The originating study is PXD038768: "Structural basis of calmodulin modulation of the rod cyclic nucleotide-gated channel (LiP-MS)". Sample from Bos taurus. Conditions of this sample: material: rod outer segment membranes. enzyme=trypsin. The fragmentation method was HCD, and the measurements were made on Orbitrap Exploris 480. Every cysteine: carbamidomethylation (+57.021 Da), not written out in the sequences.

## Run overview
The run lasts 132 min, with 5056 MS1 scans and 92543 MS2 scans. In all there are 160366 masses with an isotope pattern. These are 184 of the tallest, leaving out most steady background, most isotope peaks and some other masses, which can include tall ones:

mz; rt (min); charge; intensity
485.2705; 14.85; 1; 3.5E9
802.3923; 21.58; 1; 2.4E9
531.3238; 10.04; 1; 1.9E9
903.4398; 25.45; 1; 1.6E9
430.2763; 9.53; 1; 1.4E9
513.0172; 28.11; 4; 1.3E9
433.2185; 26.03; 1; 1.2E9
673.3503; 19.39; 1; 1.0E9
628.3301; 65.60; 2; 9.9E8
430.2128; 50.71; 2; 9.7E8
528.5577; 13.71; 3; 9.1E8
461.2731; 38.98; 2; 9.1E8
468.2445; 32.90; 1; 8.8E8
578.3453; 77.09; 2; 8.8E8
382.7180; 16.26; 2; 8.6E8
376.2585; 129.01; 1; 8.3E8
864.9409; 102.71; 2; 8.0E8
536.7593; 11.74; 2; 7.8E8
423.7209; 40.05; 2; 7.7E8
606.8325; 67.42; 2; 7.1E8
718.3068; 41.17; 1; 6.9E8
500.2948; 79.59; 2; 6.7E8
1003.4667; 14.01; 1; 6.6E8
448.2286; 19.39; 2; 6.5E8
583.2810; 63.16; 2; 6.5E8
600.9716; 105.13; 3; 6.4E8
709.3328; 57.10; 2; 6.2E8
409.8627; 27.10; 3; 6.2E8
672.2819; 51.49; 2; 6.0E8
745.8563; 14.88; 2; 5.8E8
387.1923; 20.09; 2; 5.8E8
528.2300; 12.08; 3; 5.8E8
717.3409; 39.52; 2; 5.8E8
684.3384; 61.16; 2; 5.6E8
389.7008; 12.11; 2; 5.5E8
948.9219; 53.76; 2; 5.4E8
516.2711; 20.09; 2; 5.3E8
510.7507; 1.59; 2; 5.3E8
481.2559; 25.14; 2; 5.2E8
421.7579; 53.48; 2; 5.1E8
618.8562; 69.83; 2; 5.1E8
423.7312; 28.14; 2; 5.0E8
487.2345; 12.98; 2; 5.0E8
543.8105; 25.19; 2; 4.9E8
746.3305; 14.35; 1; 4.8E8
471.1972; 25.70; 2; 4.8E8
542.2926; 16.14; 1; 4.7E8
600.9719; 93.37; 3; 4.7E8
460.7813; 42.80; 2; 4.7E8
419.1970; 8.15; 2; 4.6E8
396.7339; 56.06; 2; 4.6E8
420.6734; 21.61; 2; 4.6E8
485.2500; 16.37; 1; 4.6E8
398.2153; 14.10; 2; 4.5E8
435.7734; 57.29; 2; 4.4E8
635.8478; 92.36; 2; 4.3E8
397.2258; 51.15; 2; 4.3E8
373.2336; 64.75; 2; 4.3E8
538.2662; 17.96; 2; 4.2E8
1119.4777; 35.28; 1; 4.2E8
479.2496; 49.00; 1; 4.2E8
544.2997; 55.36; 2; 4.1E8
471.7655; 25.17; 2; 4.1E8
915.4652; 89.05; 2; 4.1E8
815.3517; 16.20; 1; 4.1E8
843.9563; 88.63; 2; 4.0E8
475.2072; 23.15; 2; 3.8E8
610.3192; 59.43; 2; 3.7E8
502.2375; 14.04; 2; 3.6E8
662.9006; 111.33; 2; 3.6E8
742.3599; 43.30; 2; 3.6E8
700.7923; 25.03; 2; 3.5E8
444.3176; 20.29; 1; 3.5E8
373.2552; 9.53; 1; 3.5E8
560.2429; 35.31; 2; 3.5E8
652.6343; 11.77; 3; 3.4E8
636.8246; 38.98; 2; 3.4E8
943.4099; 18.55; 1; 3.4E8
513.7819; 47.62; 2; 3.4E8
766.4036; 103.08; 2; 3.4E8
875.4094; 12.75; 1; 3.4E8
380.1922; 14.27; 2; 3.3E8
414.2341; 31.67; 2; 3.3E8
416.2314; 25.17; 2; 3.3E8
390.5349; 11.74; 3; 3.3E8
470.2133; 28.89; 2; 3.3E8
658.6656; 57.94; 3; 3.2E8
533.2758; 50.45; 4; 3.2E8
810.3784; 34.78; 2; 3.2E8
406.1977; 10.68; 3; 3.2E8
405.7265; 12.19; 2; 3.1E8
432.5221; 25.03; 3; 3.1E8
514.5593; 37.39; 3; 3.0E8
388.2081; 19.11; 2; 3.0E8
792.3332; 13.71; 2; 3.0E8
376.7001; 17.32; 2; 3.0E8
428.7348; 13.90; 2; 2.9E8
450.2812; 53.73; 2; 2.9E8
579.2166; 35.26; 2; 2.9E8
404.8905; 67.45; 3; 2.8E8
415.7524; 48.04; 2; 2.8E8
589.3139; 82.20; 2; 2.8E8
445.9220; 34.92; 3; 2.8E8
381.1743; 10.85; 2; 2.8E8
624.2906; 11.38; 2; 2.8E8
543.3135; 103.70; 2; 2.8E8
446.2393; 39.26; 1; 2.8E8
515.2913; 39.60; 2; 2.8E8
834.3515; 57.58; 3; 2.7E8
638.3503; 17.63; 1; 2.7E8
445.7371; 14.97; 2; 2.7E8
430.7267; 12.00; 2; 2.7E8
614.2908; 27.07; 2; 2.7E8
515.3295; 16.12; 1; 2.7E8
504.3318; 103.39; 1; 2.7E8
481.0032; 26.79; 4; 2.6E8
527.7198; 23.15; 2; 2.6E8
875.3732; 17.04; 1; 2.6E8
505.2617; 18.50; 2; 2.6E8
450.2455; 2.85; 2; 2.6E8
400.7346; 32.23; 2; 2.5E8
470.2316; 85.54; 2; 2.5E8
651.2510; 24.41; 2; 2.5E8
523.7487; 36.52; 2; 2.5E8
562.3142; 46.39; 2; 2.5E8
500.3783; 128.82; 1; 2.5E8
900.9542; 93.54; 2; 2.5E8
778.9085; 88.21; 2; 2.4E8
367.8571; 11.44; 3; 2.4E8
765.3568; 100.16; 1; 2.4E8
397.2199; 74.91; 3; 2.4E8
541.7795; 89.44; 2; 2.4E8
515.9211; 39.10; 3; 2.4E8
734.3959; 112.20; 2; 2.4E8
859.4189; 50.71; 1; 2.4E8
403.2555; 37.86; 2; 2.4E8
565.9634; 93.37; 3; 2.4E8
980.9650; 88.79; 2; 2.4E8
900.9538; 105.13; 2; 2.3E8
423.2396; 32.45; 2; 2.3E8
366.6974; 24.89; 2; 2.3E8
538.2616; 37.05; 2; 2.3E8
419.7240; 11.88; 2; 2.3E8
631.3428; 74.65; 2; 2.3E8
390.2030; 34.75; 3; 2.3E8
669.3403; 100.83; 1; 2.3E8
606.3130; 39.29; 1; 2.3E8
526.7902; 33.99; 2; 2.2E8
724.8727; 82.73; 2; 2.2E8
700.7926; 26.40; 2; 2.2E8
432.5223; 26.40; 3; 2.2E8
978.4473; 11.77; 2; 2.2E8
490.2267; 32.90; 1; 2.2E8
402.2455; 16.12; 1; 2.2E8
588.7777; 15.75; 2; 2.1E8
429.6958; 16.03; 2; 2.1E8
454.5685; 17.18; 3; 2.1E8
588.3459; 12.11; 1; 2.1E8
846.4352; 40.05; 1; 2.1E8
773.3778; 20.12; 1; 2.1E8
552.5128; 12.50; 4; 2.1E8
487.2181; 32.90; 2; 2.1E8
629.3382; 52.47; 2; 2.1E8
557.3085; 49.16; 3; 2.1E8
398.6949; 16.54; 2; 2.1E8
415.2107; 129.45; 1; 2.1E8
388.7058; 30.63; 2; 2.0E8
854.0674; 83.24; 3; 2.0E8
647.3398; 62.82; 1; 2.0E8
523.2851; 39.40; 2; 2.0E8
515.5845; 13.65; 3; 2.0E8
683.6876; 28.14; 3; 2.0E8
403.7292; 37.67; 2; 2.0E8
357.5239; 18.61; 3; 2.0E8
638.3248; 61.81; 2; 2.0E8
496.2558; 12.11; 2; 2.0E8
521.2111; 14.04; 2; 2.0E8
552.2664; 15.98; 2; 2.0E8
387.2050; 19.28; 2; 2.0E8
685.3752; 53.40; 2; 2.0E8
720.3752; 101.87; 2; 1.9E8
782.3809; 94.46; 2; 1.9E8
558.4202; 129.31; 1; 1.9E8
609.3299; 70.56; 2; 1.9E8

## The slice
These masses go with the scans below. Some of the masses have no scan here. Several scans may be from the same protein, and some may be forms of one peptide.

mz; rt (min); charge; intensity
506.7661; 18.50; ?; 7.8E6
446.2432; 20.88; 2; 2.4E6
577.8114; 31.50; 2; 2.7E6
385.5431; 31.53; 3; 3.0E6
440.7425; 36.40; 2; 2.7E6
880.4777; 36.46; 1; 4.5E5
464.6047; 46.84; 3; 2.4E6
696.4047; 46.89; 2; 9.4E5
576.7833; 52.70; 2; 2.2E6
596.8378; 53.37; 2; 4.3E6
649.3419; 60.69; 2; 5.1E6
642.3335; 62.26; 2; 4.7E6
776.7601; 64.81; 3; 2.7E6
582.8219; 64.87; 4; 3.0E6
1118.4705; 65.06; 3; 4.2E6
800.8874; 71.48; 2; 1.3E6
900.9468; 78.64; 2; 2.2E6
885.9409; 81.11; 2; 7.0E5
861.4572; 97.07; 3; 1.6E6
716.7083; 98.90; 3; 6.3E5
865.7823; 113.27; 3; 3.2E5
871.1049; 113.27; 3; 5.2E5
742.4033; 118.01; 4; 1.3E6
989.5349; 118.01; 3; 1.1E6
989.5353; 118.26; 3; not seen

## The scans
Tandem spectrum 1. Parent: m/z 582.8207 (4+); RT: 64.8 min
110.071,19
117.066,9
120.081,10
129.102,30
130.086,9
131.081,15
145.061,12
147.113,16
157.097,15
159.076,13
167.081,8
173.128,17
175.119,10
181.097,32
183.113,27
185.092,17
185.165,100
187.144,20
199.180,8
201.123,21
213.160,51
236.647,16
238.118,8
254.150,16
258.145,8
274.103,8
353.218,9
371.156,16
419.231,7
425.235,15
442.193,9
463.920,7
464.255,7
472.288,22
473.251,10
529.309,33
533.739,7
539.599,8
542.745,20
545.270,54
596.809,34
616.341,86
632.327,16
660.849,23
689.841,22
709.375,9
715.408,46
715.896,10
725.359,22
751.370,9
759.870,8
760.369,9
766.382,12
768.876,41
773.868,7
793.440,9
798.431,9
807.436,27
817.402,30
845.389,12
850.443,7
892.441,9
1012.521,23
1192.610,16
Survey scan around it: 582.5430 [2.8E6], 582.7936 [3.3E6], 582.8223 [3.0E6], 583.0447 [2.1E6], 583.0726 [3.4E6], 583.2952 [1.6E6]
Marked peaks: 175.12: y1 +R, 472.29: y4 +PTV, 236.65: y4(2+), 529.31: y5 +G, 616.34: y6 +S, 715.41: y7 +V, 145.06: b2 +SG, 751.37: b8, 850.44: b9 +V, 660.85: b14(2+), 709.38: b15(2+) +P, 473.25: b15(3+), 807.44: b17(2+) +PV, 798.43: b17-H2O(2+), 117.07: a2, 258.15: int VSA, 110.07: immonium H
Best candidate: SGPGTHLTVSAKPSPPVVSGPTVR [good, 90%]

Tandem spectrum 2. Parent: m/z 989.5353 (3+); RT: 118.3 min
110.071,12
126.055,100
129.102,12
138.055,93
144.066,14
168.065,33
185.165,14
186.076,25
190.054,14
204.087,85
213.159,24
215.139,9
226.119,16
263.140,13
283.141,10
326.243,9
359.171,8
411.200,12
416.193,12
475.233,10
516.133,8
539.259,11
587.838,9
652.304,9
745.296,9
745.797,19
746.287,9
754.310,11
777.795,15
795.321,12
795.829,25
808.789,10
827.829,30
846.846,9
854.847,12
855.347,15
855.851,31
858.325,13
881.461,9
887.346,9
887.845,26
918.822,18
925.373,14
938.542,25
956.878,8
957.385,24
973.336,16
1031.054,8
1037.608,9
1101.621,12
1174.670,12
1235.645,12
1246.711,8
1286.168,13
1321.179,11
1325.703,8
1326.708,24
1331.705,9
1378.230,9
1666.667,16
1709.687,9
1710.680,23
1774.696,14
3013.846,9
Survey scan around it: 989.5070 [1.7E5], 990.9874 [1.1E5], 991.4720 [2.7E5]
Marked peaks: 938.54: y9, 1037.61: y10 +V, 1174.67: y11 +H, 587.84: y11(2+), 1031.05: y19(2+), 1321.18: y25(2+), 918.82: y26(3+) +L, 213.16: b2 +VL, 326.24: b3 +L, 185.17: a2, 110.07: immonium H
Best candidate: VLLATGDVHSQVICEVAHVTLQGGPPLR [tentative, 60%]

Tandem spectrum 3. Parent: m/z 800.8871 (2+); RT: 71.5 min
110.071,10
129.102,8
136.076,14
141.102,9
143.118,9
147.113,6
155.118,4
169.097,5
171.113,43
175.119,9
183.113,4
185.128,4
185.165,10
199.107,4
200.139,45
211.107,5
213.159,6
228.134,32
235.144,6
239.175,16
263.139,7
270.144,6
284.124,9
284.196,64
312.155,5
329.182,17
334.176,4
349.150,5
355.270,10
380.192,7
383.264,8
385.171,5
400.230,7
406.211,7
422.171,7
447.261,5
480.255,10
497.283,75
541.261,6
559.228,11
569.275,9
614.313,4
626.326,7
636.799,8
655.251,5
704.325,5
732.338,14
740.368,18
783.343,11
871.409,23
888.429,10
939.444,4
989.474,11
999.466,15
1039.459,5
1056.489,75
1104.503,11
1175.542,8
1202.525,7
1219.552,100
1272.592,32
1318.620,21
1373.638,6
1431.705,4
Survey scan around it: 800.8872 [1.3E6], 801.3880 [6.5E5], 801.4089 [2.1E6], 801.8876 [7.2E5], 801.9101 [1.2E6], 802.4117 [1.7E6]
Marked peaks: 147.11: y1 +K, 406.21: y3 +CV, 569.28: y4 +Y, 732.34: y5 +Y, 888.43: y7 +GV, 989.47: y8 +T, 1104.50: y9 +D, 1175.54: y10 +A, 1272.59: y11 +P, 636.80: y11(2+), 1373.64: y12 +T, 228.13: b2 +NI, 329.18: b3 +T, 129.10: y1-H2O, 871.41: y7-NH3, 211.11: b2-NH3, 312.16: b3-NH3, 200.14: a2, 270.14: int TPA, 284.12: int PAD, 385.17: int TPAD, 541.26: int PADTGV, 136.08: immonium Y
Best candidate: NITPADTGVYYCVK [firm, 99%]

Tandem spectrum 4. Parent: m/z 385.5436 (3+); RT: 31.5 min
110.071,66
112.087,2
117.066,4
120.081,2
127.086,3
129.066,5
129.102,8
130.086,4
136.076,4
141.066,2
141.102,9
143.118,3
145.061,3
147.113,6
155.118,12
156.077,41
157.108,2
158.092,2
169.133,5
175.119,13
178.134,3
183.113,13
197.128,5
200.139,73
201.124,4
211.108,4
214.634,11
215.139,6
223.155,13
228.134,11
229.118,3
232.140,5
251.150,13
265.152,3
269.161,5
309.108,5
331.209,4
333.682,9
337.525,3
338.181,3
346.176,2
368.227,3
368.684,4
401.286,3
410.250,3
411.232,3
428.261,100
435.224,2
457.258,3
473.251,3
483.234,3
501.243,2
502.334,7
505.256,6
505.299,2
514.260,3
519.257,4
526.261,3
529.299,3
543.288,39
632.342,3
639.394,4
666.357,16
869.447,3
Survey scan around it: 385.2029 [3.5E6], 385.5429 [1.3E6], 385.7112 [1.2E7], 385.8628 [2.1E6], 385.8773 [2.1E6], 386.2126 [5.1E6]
Marked peaks: 147.11: y1 +K, 505.30: y5, 457.26: y9(2+), 337.53: y10(3+) +P, 145.06: b2 +SG, 129.10: y1-H2O, 130.09: y1-NH3, 200.14: y2-H2O, 201.12: y2-NH3, 117.07: a2, 110.07: immonium H
Best candidate: SGPGTHLTVSAK [speculative, 30%]

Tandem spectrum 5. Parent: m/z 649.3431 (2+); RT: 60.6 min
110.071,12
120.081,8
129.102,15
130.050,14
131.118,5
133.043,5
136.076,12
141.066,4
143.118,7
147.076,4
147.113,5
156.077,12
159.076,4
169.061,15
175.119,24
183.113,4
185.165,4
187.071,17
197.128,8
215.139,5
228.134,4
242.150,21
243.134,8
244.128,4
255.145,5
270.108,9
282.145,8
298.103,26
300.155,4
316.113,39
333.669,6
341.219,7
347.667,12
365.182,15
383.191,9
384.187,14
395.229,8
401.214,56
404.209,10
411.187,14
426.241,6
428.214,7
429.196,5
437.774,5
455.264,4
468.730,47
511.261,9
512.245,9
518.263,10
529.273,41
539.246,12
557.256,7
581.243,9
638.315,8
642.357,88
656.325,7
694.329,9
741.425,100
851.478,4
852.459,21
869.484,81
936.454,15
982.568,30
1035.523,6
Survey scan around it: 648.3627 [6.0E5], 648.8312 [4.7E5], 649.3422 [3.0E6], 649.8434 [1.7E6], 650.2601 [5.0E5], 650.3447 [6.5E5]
Marked peaks: 175.12: y1 +R, 401.21: y3 +PE, 529.27: y4 +Q, 642.36: y5 +I, 741.43: y6 +V, 869.48: y7 +Q, 982.57: y8 +L, 187.07: b2 +EG, 316.11: b3 +E, 429.20: b4 +L, 557.26: b5 +Q, 656.33: b6 +V, 384.19: y3-NH3, 511.26: y4-H2O, 512.25: y4-NH3, 851.48: y7-H2O, 852.46: y7-NH3, 426.24: y7-H2O(2+), 169.06: b2-H2O, 298.10: b3-H2O, 411.19: b4-H2O, 539.25: b5-H2O, 638.32: b6-H2O, 159.08: a2, 215.14: int EL-CO, 228.13: int QV, 242.15: int LQ, 243.13: int EL, 282.15: int GEL-H2O, 300.16: int GEL, 341.22: int LQV, 428.21: int GELQ
Best candidate: EGELQVIQPER [firm, 99%]

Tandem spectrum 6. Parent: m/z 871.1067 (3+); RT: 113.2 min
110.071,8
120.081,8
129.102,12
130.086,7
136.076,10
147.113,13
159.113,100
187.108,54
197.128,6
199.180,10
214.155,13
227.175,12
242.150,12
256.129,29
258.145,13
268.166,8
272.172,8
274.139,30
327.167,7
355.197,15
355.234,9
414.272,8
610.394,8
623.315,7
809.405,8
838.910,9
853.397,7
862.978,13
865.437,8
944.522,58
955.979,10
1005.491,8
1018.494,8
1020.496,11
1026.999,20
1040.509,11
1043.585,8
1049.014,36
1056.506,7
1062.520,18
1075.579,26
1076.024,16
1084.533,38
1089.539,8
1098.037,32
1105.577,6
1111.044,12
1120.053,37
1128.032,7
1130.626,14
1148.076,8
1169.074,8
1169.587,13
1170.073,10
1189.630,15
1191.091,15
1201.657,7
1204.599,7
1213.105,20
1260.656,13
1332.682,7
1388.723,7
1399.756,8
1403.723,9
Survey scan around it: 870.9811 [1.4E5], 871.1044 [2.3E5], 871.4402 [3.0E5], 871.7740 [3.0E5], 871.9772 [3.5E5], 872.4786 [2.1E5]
Marked peaks: 147.11: y1 +K, 414.27: y4 +GPI, 610.39: y6 +PV, 1020.50: y19(2+), 1049.01: y20(2+) +G, 1084.53: y21(2+) +A, 1120.05: y22(2+) +A, 1169.59: y23(2+) +V, 1213.11: y24(2+) +S, 187.11: b2 +SV, 274.14: b3 +S, 129.10: y1-H2O, 130.09: y1-NH3, 1040.51: y20-NH3(2+), 1076.02: y21-NH3(2+), 1111.04: y22-H2O(2+), 1204.60: y24-NH3(2+), 256.13: b3-H2O, 355.20: b4-H2O, 159.11: a2, 865.44: parent-NH3(3+), 197.13: int PV, 214.16: int LQ-CO, 242.15: int LQ, 258.15: int SVA, 268.17: int GPI
Best candidate: SVSVAAGETATLQCTVTSLSPVGPIK, carrying a potassium ion in place of a proton (+37.956 Da) at an undetermined site [tentative, 40%]

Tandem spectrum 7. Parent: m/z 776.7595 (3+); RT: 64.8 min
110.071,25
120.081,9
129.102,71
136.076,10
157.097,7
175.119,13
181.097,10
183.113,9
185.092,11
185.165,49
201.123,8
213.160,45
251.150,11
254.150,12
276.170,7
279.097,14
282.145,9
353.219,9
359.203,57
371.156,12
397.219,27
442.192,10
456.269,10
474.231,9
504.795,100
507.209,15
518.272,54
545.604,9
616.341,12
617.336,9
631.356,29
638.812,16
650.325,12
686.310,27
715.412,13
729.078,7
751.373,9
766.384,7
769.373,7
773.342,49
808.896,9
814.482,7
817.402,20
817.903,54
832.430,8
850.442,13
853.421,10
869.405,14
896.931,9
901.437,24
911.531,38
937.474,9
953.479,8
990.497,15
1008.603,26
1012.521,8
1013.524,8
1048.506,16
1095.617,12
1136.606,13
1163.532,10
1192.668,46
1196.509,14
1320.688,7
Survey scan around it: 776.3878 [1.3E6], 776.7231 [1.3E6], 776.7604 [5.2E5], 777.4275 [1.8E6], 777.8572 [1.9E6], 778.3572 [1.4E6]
Same neutral mass as scan 1, at another charge and at about the same time. Recurring here: that scan's b8, b9, y1, y6 and y7.
Marked peaks: 175.12: y1 +R, 616.34: y6, 715.41: y7 +V, 814.48: y8 +V, 911.53: y9 +P, 456.27: y9(2+), 504.80: y10(2+) +P, 1095.62: y11 +S, 1192.67: y12 +P, 650.33: b7, 751.37: b8 +T, 850.44: b9 +V, 937.47: b10 +S, 1136.61: b12 +AK, 617.34: b13(2+) +P, 1320.69: b14 +S, 832.43: b9-H2O, 990.50: b11-H2O, 282.15: int PSP, 110.07: immonium H
Best candidate: SGPGTHLTVSAKPSPPVVSGPTVR [firm, 99%]

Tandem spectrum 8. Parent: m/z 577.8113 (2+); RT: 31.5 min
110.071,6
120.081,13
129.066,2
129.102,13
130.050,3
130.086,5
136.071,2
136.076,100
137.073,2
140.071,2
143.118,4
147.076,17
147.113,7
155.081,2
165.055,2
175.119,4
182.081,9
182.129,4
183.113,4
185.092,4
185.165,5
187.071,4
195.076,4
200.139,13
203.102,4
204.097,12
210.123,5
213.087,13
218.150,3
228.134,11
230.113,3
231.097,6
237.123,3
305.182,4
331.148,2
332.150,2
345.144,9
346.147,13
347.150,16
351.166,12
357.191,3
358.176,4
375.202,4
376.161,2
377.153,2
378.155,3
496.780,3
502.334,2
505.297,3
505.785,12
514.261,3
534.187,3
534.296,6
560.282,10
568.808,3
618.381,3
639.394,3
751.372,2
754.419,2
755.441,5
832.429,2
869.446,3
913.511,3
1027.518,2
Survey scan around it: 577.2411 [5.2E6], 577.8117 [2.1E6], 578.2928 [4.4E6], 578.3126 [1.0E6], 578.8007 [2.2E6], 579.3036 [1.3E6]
Marked peaks: 147.11: y1 +K, 218.15: y2 +A, 305.18: y3 +S, 505.30: y5 +TV, 618.38: y6 +L, 755.44: y7 +H, 913.51: y9 +GT, 505.79: y10(2+) +P, 534.30: y11(2+) +G, 751.37: b8, 129.10: y1-H2O, 130.09: y1-NH3, 200.14: y2-H2O, 496.78: y10-H2O(2+), 832.43: b9-H2O, 568.81: parent-H2O(2+), 110.07: immonium H
Best candidate: SGPGTHLTVSAK [firm, 99%]

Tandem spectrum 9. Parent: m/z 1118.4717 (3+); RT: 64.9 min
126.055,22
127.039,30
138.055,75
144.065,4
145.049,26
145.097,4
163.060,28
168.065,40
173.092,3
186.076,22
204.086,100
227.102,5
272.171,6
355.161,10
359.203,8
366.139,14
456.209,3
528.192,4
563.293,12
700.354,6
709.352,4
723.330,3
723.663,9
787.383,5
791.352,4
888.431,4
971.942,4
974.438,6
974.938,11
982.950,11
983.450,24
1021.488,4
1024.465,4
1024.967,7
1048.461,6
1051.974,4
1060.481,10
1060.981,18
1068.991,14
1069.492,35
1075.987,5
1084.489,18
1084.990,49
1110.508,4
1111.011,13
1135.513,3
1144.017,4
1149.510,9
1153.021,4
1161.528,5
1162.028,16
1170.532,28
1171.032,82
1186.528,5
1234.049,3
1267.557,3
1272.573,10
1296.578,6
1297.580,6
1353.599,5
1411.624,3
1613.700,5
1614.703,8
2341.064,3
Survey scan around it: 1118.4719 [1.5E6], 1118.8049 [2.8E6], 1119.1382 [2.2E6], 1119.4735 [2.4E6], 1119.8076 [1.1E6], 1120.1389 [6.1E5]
Marked peaks: 272.17: y2 +PR, 359.20: y3 +S, 563.29: y5 +GF, 700.35: y6 +H, 787.38: y7 +S, 888.43: y8 +T, 1048.46: y9 +C, 1149.51: y10 +T, 1296.58: y11 +F, 982.95: y17(2+), 173.09: b2 +AT, 974.44: y17-NH3(2+), 1024.47: y18-H2O(2+), 1024.97: y18-NH3(2+), 709.35: b7-H2O, 1613.70: b15-H2O, 145.10: a2, 138.06: HexNAc fragment oxonium, 144.07: HexNAc fragment oxonium, 168.07: HexNAc-2H2O oxonium, 186.08: HexNAc-H2O oxonium, 204.09: HexNAc oxonium, 366.14: HexHexNAc oxonium, 528.19: Hex2HexNAc oxonium, 1068.99: Y0(2+), 1170.53: Y1(2+), 227.10: int PE, 355.16: int PEQ, 456.21: int TPEQ, 974.94: y17-NH3(2+) isotope, 983.45: y17(2+) isotope, 1297.58: y11 isotope, 1614.70: b15-H2O isotope
Best candidate: ATPEQTVN(HexNAc2Hex5)FTCTSHGFSPR [good, 90%]

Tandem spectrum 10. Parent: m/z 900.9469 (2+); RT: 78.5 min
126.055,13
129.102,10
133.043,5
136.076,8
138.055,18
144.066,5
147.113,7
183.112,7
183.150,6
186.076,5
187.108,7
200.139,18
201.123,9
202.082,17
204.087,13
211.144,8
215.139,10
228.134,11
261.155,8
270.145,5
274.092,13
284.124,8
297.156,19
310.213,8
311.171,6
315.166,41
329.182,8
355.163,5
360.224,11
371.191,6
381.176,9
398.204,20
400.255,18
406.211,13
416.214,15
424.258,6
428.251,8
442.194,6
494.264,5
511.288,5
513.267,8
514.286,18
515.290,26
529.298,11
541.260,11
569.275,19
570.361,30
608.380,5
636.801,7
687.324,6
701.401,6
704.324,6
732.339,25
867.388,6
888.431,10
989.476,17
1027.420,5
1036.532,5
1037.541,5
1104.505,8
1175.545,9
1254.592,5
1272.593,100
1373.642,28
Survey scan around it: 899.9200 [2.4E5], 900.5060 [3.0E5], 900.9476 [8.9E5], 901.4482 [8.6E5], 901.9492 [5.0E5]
Relative to scan 3, this peptide measures about 200.12 Da heavier. The peaks in common include scan 3's y5, y7, y8, y9, y10, y11, y11(2+) and y12. Shifted by that mass: scan 3's b2 to 428.25 (b4 here), b3 to 529.30 (b5 here).
Marked peaks: 147.11: y1 +K, 406.21: y3 +CV, 569.28: y4 +Y, 732.34: y5 +Y, 888.43: y7 +GV, 989.48: y8 +T, 1104.51: y9 +D, 1175.55: y10 +A, 1272.59: y11 +P, 636.80: y11(2+), 1373.64: y12 +T, 687.32: y12(2+), 201.12: b2 +IS, 315.17: b3 +N, 428.25: b4 +I, 529.30: b5 +T, 129.10: y1-H2O, 1254.59: y11-H2O, 183.11: b2-H2O, 297.16: b3-H2O, 511.29: b5-H2O, 400.26: a4, 200.14: int NI-CO, 202.08: int SN, 215.14: int IT, 228.13: int NI, 270.15: int TPA, 284.12: int PAD, 311.17: int NIT-H2O, 329.18: int NIT, 416.21: int SNIT, 442.19: int PADTG, 541.26: int PADTGV, 133.04: immonium C(cam), 136.08: immonium Y
Best candidate: ISNITPADTGVYYCVK [firm, 99%]

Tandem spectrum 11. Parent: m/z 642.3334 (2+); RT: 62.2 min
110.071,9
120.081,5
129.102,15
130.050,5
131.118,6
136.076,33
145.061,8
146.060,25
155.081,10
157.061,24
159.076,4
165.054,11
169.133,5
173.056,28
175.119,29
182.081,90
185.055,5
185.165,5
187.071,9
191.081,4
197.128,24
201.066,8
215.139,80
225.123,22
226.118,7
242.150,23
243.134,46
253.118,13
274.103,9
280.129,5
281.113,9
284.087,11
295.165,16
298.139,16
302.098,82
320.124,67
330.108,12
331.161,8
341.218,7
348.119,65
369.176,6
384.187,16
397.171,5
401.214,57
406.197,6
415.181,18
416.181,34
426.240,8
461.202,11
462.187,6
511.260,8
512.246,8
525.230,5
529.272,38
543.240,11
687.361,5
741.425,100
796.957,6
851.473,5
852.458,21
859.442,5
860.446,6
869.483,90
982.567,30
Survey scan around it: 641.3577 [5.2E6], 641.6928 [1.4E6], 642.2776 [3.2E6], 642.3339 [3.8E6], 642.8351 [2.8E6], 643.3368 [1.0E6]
Marked peaks: 175.12: y1 +R, 401.21: y3 +PE, 529.27: y4 +Q, 741.43: y6 +VI, 869.48: y7 +Q, 982.57: y8 +L, 173.06: b2 +DG, 302.10: b3 +E, 415.18: b4 +L, 543.24: b5 +Q, 384.19: y3-NH3, 511.26: y4-H2O, 512.25: y4-NH3, 851.47: y7-H2O, 852.46: y7-NH3, 426.24: y7-H2O(2+), 284.09: b3-H2O, 397.17: b4-H2O, 525.23: b5-H2O, 145.06: a2, 274.10: a3, 159.08: int GE-CO, 187.07: int GE, 215.14: int EL-CO, 225.12: int EL-H2O, 226.12: int QP, 242.15: int LQ, 243.13: int EL, 341.22: int LQV
Best candidate: DGELQVIQPER [firm, 99%]

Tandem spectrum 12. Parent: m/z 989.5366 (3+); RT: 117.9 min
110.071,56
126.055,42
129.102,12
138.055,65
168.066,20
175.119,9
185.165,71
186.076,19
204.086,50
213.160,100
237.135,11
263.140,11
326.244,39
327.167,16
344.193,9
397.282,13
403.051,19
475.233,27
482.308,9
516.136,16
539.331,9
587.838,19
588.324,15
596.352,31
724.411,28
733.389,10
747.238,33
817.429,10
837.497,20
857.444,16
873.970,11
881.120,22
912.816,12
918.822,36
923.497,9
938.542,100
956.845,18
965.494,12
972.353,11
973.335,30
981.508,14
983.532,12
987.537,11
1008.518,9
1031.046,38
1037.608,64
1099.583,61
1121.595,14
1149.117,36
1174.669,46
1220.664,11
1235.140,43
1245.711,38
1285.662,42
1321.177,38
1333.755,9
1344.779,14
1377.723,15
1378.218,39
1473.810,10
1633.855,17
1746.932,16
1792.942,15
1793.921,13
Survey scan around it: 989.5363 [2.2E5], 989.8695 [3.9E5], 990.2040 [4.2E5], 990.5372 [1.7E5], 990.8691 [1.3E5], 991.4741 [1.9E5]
Marked peaks: 175.12: y1 +R, 482.31: y4 +PPL, 539.33: y5 +G, 596.35: y6 +G, 724.41: y7 +Q, 837.50: y8 +L, 938.54: y9 +T, 1037.61: y10 +V, 1174.67: y11 +H, 587.84: y11(2+), 1245.71: y12 +A, 1344.78: y13 +V, 1473.81: y14 +E, 1633.86: y15 +C, 817.43: y15(2+), 1746.93: y16 +I, 873.97: y16(2+), 923.50: y17(2+) +V, 987.54: y18(2+) +Q, 1031.05: y19(2+) +S, 1099.58: y20(2+) +H, 1149.12: y21(2+) +V, 1235.14: y23(2+) +GD, 1285.66: y24(2+) +T, 1321.18: y25(2+) +A, 881.12: y25(3+), 1377.72: y26(2+) +L, 918.82: y26(3+), 213.16: b2 +VL, 326.24: b3 +L, 397.28: b4 +A, 1121.60: b11, 1220.66: b12 +V, 1333.76: b13 +I, 1792.94: b17, 965.49: b18(2+) +H, 185.17: a2, 983.53: parent-H2O(3+), 237.14: int VH, 110.07: immonium H, 1378.22: y26(2+) isotope
Best candidate: VLLATGDVHSQVICEVAHVTLQGGPPLR [firm, 99%]

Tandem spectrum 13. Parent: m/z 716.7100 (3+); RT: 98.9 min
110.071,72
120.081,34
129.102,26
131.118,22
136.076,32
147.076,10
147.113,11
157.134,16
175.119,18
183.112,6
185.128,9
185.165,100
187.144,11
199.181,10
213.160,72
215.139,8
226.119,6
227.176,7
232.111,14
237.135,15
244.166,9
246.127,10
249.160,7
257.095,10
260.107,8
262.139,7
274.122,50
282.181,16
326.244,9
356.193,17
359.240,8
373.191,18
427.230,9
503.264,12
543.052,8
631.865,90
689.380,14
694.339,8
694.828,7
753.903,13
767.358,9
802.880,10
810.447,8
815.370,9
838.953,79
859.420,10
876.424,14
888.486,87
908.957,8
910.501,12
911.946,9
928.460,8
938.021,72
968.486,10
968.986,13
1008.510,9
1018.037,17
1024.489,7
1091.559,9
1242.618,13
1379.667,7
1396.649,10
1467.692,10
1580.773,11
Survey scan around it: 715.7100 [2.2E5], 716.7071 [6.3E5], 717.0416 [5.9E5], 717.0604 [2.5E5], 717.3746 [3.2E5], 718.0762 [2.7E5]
Compared with scan 12, this peptide measures about 818.48 Da lighter. Recurring here: scan 12's b2 and b3. Moved by the same mass, divided by the ion's charge: that scan's y11 to 356.19 (y3 here), y12 to 427.23 (y4 here), y15 to 815.37 (y7 here), y16 to 928.46 (y8 here), y24(2+) to 876.42 (y16(2+) here).
Marked peaks: 356.19: y3 +HVT, 427.23: y4 +A, 815.37: y7 +CEV, 928.46: y8 +I, 1242.62: y11 +SQV, 1379.67: y12 +H, 876.42: y16(2+), 911.95: y17(2+) +A, 968.49: y18(2+) +L, 213.16: b2 +VL, 326.24: b3 +L, 888.49: b9-H2O, 185.17: a2, 373.19: int VIC, 110.07: immonium H, 968.99: y18(2+) isotope
Best candidate: VLLATGDVHSQVICEVAHVT [good, 90%]

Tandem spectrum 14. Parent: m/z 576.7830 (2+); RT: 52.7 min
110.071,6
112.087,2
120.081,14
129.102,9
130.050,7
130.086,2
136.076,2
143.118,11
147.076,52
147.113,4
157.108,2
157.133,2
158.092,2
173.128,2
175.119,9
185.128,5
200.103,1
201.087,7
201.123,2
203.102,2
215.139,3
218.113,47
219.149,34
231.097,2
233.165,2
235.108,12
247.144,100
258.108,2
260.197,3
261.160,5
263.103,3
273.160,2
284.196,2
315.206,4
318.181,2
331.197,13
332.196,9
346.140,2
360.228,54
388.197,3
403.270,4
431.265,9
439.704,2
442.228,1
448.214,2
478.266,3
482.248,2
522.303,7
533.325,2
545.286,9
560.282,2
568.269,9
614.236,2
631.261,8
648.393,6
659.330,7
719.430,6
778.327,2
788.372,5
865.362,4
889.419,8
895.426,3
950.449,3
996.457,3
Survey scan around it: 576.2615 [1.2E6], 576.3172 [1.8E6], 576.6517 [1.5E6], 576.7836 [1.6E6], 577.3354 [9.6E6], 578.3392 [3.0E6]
Marked peaks: 175.12: y1 +R, 522.30: y4 +FSI, 996.46: y8, 631.26: b5, 778.33: b6 +F, 865.36: b7 +S, 157.11: y1-H2O, 158.09: y1-NH3, 614.24: b5-NH3, 568.27: parent-NH3(2+), 112.09: immonium R-NH3, 120.08: immonium F
Best candidate: RNNMDFSIR [good, 90%]

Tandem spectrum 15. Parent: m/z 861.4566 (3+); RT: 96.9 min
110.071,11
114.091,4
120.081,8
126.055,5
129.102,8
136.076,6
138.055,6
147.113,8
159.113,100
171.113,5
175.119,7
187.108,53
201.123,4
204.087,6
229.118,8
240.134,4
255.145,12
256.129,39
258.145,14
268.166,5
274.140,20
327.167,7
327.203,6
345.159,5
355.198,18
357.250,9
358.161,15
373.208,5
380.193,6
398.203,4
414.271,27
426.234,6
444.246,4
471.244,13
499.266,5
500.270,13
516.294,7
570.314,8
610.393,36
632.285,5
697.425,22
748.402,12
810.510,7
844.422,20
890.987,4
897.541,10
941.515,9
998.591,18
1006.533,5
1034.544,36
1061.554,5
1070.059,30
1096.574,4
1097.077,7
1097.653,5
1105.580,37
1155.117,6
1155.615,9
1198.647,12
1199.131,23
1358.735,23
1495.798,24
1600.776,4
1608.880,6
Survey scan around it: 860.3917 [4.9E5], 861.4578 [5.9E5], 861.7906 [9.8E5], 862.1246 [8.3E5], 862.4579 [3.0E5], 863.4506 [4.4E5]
Marked peaks: 147.11: y1 +K, 357.25: y3 +PI, 414.27: y4 +G, 610.39: y6 +PV, 697.43: y7 +S, 810.51: y8 +L, 897.54: y9 +S, 998.59: y10 +T, 1097.65: y11 +V, 1358.74: y13 +CT, 1495.80: y14 +H, 748.40: y14(2+), 1608.88: y15 +L, 890.99: y17(2+) +AT, 941.52: y18(2+) +T, 1034.54: y20(2+) +GE, 1070.06: y21(2+) +A, 1105.58: y22(2+) +A, 1155.12: y23(2+) +V, 187.11: b2 +SV, 274.14: b3 +S, 373.21: b4 +V, 444.25: b5 +A, 129.10: y1-H2O, 1061.55: y21-NH3(2+), 1096.57: y22-H2O(2+), 256.13: b3-H2O, 355.20: b4-H2O, 426.23: b5-H2O, 159.11: a2, 171.11: int VA, 201.12: int TV, 240.13: int SVA-H2O, 258.15: int SVA, 268.17: int GPI, 110.07: immonium H, 1097.08: y22-H2O(2+) isotope, 1155.62: y23(2+) isotope
Best candidate: SVSVAAGETATLHCTVTSLSPVGPIK [firm, 99%]

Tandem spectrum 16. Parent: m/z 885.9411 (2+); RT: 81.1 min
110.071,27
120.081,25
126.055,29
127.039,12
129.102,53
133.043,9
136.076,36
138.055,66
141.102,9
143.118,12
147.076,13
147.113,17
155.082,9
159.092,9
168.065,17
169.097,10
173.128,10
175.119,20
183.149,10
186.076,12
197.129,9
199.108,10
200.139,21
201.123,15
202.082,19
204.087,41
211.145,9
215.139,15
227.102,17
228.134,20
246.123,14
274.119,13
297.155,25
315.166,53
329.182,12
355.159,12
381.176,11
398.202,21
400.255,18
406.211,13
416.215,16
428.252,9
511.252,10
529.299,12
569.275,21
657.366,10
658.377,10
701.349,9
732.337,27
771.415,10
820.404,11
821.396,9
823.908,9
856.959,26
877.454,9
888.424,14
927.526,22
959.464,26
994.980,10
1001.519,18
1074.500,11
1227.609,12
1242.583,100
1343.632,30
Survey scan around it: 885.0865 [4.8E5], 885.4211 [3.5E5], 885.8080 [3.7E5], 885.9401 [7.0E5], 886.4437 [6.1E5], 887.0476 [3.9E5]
Marked peaks: 147.11: y1 +K, 406.21: y3 +CV, 569.28: y4 +Y, 732.34: y5 +Y, 888.42: y7 +GV, 959.46: y8 +A, 1074.50: y9 +D, 1242.58: y11 +PA, 1343.63: y12 +T, 201.12: b2 +IS, 315.17: b3 +N, 428.25: b4 +I, 529.30: b5 +T, 129.10: y1-H2O, 297.16: b3-H2O, 173.13: a2, 400.26: a4, 228.13: int AGV, 329.18: int NIT, 355.16: int PADA, 416.22: int SNIT, 511.25: int PADAGV, 133.04: immonium C(cam), 136.08: immonium Y
Best candidate: ISNITPADAGVYYCVK [firm, 99%]

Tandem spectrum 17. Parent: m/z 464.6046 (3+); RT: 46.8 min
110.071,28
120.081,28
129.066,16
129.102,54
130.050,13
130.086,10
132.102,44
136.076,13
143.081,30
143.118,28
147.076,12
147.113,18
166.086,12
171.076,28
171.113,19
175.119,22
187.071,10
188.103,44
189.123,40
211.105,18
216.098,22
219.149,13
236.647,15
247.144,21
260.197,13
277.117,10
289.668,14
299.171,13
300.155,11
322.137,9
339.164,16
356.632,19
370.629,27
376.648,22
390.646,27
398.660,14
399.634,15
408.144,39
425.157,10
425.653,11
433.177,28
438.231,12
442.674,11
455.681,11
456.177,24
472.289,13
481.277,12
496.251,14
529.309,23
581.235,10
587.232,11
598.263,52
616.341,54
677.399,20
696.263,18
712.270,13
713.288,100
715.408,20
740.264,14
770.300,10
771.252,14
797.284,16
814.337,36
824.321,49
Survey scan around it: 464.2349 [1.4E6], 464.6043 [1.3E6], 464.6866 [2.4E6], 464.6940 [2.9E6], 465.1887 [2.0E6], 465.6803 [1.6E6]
Relative to scan 1, this peptide measures about 936.46 Da lighter. Recurring here: that scan's y1, y4, y4(2+), y5, y6 and y7.
Marked peaks: 175.12: y1 +R, 472.29: y4 +PTV, 236.65: y4(2+), 529.31: y5 +G, 616.34: y6 +S, 715.41: y7 +V, 481.28: b5, 289.67: b6(2+) +P, 677.40: b7 +V
Best candidate: AKPSPPVVSGPTVR [good, 90%]

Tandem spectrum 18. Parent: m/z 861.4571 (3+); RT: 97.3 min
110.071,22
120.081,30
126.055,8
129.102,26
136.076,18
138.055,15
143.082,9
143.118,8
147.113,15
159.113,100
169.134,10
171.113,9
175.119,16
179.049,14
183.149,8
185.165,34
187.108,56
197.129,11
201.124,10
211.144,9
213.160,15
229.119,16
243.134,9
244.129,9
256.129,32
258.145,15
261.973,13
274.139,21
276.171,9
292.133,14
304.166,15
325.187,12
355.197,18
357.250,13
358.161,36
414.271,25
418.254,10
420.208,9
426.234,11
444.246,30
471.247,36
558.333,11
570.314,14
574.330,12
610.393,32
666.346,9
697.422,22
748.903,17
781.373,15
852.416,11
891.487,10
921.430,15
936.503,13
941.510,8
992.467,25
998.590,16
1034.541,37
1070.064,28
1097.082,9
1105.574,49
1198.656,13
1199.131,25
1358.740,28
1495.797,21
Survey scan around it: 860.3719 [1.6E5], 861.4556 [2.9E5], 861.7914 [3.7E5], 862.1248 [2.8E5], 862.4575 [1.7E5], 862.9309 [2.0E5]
The same precursor as scan 15 and at about the same time. Shared peaks include that scan's y7, y10, y13, y14, y18(2+), y20(2+), y21(2+) and y22(2+).
Marked peaks: 147.11: y1 +K, 357.25: y3 +PI, 414.27: y4 +G, 610.39: y6 +PV, 697.42: y7 +S, 998.59: y10 +TSL, 1358.74: y13 +CTV, 1495.80: y14 +H, 941.51: y18(2+), 1034.54: y20(2+) +GE, 1070.06: y21(2+) +A, 1105.57: y22(2+) +A, 187.11: b2 +SV, 274.14: b3 +S, 444.25: b5 +VA, 129.10: y1-H2O, 256.13: b3-H2O, 355.20: b4-H2O, 426.23: b5-H2O, 159.11: a2, 143.08: int AA, 143.12: int VA-CO, 169.13: int PV-CO, 171.11: int VA, 183.15: int PI-CO, 197.13: int PV, 201.12: int TV, 211.14: int PI, 258.15: int SVA, 110.07: immonium H
Best candidate: SVSVAAGETATLHCTVTSLSPVGPIK [firm, 99%]

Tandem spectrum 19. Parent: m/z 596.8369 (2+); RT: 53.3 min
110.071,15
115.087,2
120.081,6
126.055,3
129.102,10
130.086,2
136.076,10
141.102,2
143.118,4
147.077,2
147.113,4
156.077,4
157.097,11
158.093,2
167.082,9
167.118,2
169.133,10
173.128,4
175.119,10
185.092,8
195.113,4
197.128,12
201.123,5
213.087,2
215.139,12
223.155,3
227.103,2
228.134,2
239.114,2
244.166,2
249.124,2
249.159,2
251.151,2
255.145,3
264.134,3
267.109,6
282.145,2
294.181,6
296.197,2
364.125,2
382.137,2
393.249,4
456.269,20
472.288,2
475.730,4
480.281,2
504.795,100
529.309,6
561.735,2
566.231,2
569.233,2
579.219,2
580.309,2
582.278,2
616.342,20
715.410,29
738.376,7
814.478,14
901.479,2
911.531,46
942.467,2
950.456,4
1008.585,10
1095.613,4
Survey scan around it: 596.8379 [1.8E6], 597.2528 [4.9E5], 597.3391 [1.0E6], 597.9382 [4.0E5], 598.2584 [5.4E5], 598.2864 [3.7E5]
Against scan 17, this peptide measures about 199.13 Da lighter. Shared peaks include scan 17's y1, y4, y5, y6 and y7. Moved by the same mass: that scan's b5 to 282.15 (b3 here).
Marked peaks: 175.12: y1 +R, 472.29: y4 +PTV, 529.31: y5 +G, 616.34: y6 +S, 715.41: y7 +V, 814.48: y8 +V, 911.53: y9 +P, 456.27: y9(2+), 1008.59: y10 +P, 504.80: y10(2+), 1095.61: y11 +S, 185.09: b2 +PS, 282.15: b3 +P, 158.09: y1-NH3, 167.08: b2-H2O, 264.13: b3-H2O, 901.48: b10-H2O, 157.10: a2, 167.12: int PP-CO, 169.13: int PV-CO, 173.13: int TV-CO, 195.11: int PP, 197.13: int PV, 201.12: int TV, 294.18: int PPV, 296.20: int PVV, 393.25: int PPVV, 480.28: int PPVVS
Best candidate: PSPPVVSGPTVR [firm, 99%]

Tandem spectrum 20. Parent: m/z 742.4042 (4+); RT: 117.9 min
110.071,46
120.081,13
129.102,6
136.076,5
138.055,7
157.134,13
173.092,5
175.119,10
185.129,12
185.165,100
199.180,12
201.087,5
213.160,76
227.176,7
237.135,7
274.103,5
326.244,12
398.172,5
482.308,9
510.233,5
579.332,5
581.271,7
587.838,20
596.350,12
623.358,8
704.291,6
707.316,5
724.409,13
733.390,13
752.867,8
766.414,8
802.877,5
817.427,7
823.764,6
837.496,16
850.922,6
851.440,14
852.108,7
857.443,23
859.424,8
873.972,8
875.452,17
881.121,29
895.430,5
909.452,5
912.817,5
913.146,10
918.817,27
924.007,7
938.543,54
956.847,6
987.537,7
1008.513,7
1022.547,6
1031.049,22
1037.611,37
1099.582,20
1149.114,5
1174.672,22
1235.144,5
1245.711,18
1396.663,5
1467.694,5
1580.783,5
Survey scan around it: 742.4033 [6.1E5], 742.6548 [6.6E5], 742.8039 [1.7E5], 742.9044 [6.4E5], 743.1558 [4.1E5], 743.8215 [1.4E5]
Same neutral mass as scan 12, in a different charge state and at about the same time. Recurring here: that scan's y16(2+), y18(2+), y19(2+), y20(2+), y21(2+), y23(2+), y25(3+) and y26(3+).
Marked peaks: 175.12: y1 +R, 482.31: y4 +PPL, 596.35: y6 +GG, 724.41: y7 +Q, 837.50: y8 +L, 938.54: y9 +T, 1037.61: y10 +V, 1174.67: y11 +H, 587.84: y11(2+), 1245.71: y12 +A, 623.36: y12(2+), 817.43: y15(2+) +CEV, 873.97: y16(2+) +I, 987.54: y18(2+) +QV, 1031.05: y19(2+) +S, 1099.58: y20(2+) +H, 733.39: y20(3+), 1149.11: y21(2+) +V, 766.41: y21(3+), 1235.14: y23(2+) +GD, 823.76: y23(3+), 857.44: y24(3+) +T, 881.12: y25(3+) +A, 918.82: y26(3+) +L, 213.16: b2 +VL, 326.24: b3 +L, 579.33: y6-NH3, 1022.55: y19-NH3(2+), 185.17: a2, 157.13: int LA-CO, 173.09: int AT, 185.13: int LA, 199.18: int LL-CO, 227.18: int LL, 237.14: int VH, 274.10: int TGD, 110.07: immonium H
Best candidate: VLLATGDVHSQVICEVAHVTLQGGPPLR [firm, 99%]

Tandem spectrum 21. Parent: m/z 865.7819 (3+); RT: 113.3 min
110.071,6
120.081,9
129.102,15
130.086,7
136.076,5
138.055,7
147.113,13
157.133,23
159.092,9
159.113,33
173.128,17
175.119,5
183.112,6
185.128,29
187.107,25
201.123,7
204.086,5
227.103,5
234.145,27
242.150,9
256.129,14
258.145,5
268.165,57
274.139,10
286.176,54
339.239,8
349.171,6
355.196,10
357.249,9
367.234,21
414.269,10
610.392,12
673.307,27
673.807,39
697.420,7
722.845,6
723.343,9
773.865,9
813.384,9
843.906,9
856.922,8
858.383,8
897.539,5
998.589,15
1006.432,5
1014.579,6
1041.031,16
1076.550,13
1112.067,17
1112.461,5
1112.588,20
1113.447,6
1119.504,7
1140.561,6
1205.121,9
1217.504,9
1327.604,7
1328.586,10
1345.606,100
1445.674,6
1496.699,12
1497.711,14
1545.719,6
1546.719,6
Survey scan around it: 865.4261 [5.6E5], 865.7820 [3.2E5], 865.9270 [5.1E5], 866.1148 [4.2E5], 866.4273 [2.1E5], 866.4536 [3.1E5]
Marked peaks: 147.11: y1 +K, 357.25: y3 +PI, 414.27: y4 +G, 610.39: y6 +PV, 697.42: y7 +S, 897.54: y9 +SL, 998.59: y10 +T, 1041.03: y20(2+), 1076.55: y21(2+) +A, 1112.07: y22(2+) +A, 1205.12: y24(2+) +SV, 187.11: b2 +SV, 274.14: b3 +S, 129.10: y1-H2O, 130.09: y1-NH3, 339.24: y3-H2O, 256.13: b3-H2O, 355.20: b4-H2O, 159.11: a2, 242.15: int VAA, 258.15: int SVA, 268.17: int GPI, 286.18: int VSV, 367.23: int VGPI
Best candidate: SVSVAAGETATLQCTVTSLSPVGPIK, carrying a sodium ion in place of a proton (+21.982 Da) at an undetermined site [tentative, 40%]

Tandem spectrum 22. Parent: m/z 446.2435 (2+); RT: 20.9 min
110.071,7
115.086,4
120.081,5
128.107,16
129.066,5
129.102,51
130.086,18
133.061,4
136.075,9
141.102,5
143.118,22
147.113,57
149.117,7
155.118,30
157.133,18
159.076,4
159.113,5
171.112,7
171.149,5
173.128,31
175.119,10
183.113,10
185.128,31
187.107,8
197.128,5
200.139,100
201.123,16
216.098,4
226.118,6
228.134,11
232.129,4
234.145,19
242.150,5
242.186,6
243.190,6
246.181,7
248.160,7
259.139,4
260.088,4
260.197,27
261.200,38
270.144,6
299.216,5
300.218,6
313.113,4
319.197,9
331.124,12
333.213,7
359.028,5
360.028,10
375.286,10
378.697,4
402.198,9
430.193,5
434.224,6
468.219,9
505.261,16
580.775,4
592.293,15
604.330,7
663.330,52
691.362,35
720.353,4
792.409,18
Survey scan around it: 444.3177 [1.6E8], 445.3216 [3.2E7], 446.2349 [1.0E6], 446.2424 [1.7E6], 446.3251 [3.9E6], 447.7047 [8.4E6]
Marked peaks: 147.11: y1 +K, 248.16: y2 +T, 319.20: y3 +A, 434.22: y4 +D, 505.26: y5 +A, 604.33: y6 +V, 691.36: y7 +S, 792.41: y8 +T, 201.12: b2 +VT, 129.10: y1-H2O, 130.09: y1-NH3, 183.11: b2-H2O, 270.14: b3-H2O, 173.13: a2
Best candidate: VTSVADATK [firm, 99%]

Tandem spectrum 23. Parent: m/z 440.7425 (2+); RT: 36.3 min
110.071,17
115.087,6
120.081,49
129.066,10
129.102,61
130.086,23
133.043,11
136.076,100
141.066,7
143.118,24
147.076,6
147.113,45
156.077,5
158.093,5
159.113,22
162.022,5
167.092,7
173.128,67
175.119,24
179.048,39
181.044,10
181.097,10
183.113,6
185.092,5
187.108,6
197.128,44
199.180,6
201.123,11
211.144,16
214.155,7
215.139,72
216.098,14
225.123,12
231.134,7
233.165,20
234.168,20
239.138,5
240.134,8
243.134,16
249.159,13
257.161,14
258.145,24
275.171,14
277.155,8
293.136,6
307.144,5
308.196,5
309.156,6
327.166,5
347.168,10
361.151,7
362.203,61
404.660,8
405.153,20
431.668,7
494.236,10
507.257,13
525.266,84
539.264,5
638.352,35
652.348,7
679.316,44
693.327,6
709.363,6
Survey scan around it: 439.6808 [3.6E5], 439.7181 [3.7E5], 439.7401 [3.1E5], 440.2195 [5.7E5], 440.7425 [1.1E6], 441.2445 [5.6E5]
Marked peaks: 147.11: y1 +K, 275.17: y2 +Q, 362.20: y3 +S, 525.27: y4 +Y, 638.35: y5 +I, 243.13: b2 +EL, 129.10: y1-H2O, 130.09: y1-NH3, 257.16: y2-H2O, 258.15: y2-NH3, 507.26: y4-H2O, 225.12: b2-H2O, 215.14: a2, 136.08: immonium Y
Best candidate: ELIYSQK [firm, 99%]

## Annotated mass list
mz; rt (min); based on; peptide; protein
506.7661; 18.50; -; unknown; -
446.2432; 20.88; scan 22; VTSVADATK; a variant or close relative of SIRPA
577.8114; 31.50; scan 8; SGPGTHLTVSAK; SIRPA
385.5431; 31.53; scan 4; SGPGTHLTVSAK (only a guess); SIRPA, if the peptide is right
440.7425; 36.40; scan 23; ELIYSQK; a variant or close relative of SIRPA
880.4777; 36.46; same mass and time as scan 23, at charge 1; ELIYSQK; a variant or close relative of SIRPA
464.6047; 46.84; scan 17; AKPSPPVVSGPTVR; a variant or close relative of SIRPA
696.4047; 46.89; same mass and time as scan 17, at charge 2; AKPSPPVVSGPTVR; a variant or close relative of SIRPA
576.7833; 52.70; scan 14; RNNMDFSIR; SIRPA
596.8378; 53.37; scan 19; PSPPVVSGPTVR; a variant or close relative of SIRPA
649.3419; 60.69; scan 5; EGELQVIQPER; a variant or close relative of SIRPA
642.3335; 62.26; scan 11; DGELQVIQPER; SIRPA
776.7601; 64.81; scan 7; SGPGTHLTVSAKPSPPVVSGPTVR; a variant or close relative of SIRPA
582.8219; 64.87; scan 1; SGPGTHLTVSAKPSPPVVSGPTVR; a variant or close relative of SIRPA
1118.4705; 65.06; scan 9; ATPEQTVN(HexNAc2Hex5)FTCTSHGFSPR; SIRPA
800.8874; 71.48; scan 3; NITPADTGVYYCVK; a variant or close relative of SIRPA
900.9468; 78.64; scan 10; ISNITPADTGVYYCVK; a variant or close relative of SIRPA
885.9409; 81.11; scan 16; ISNITPADAGVYYCVK; SIRPA
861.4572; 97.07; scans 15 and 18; SVSVAAGETATLHCTVTSLSPVGPIK; SIRPA
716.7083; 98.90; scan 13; VLLATGDVHSQVICEVAHVT; SIRPA
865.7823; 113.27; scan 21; SVSVAAGETATLQCTVTSLSPVGPIK plus a sodium ion in place of a proton (+21.982 Da), site not determined (only a guess); a variant or close relative of SIRPA, if the peptide is right
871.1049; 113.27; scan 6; SVSVAAGETATLQCTVTSLSPVGPIK plus a potassium ion in place of a proton (+37.956 Da), site not determined (only a guess); a variant or close relative of SIRPA, if the peptide is right
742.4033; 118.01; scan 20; VLLATGDVHSQVICEVAHVTLQGGPPLR; SIRPA
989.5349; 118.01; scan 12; VLLATGDVHSQVICEVAHVTLQGGPPLR; SIRPA
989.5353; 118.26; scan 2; VLLATGDVHSQVICEVAHVTLQGGPPLR (uncertain); SIRPA, if the peptide is right

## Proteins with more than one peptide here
- Scans 1, 3, 5, 7, 8, 9, 10, 11, 12, 13, 14, 15, 16, 17, 18, 19, 20, 22 and 23: 16 peptides of Tyrosine-protein phosphatase non-receptor type substrate 1 (SIRPA, O46631) or of its close relatives. Scans 2, 4, 6 and 21 may belong here too.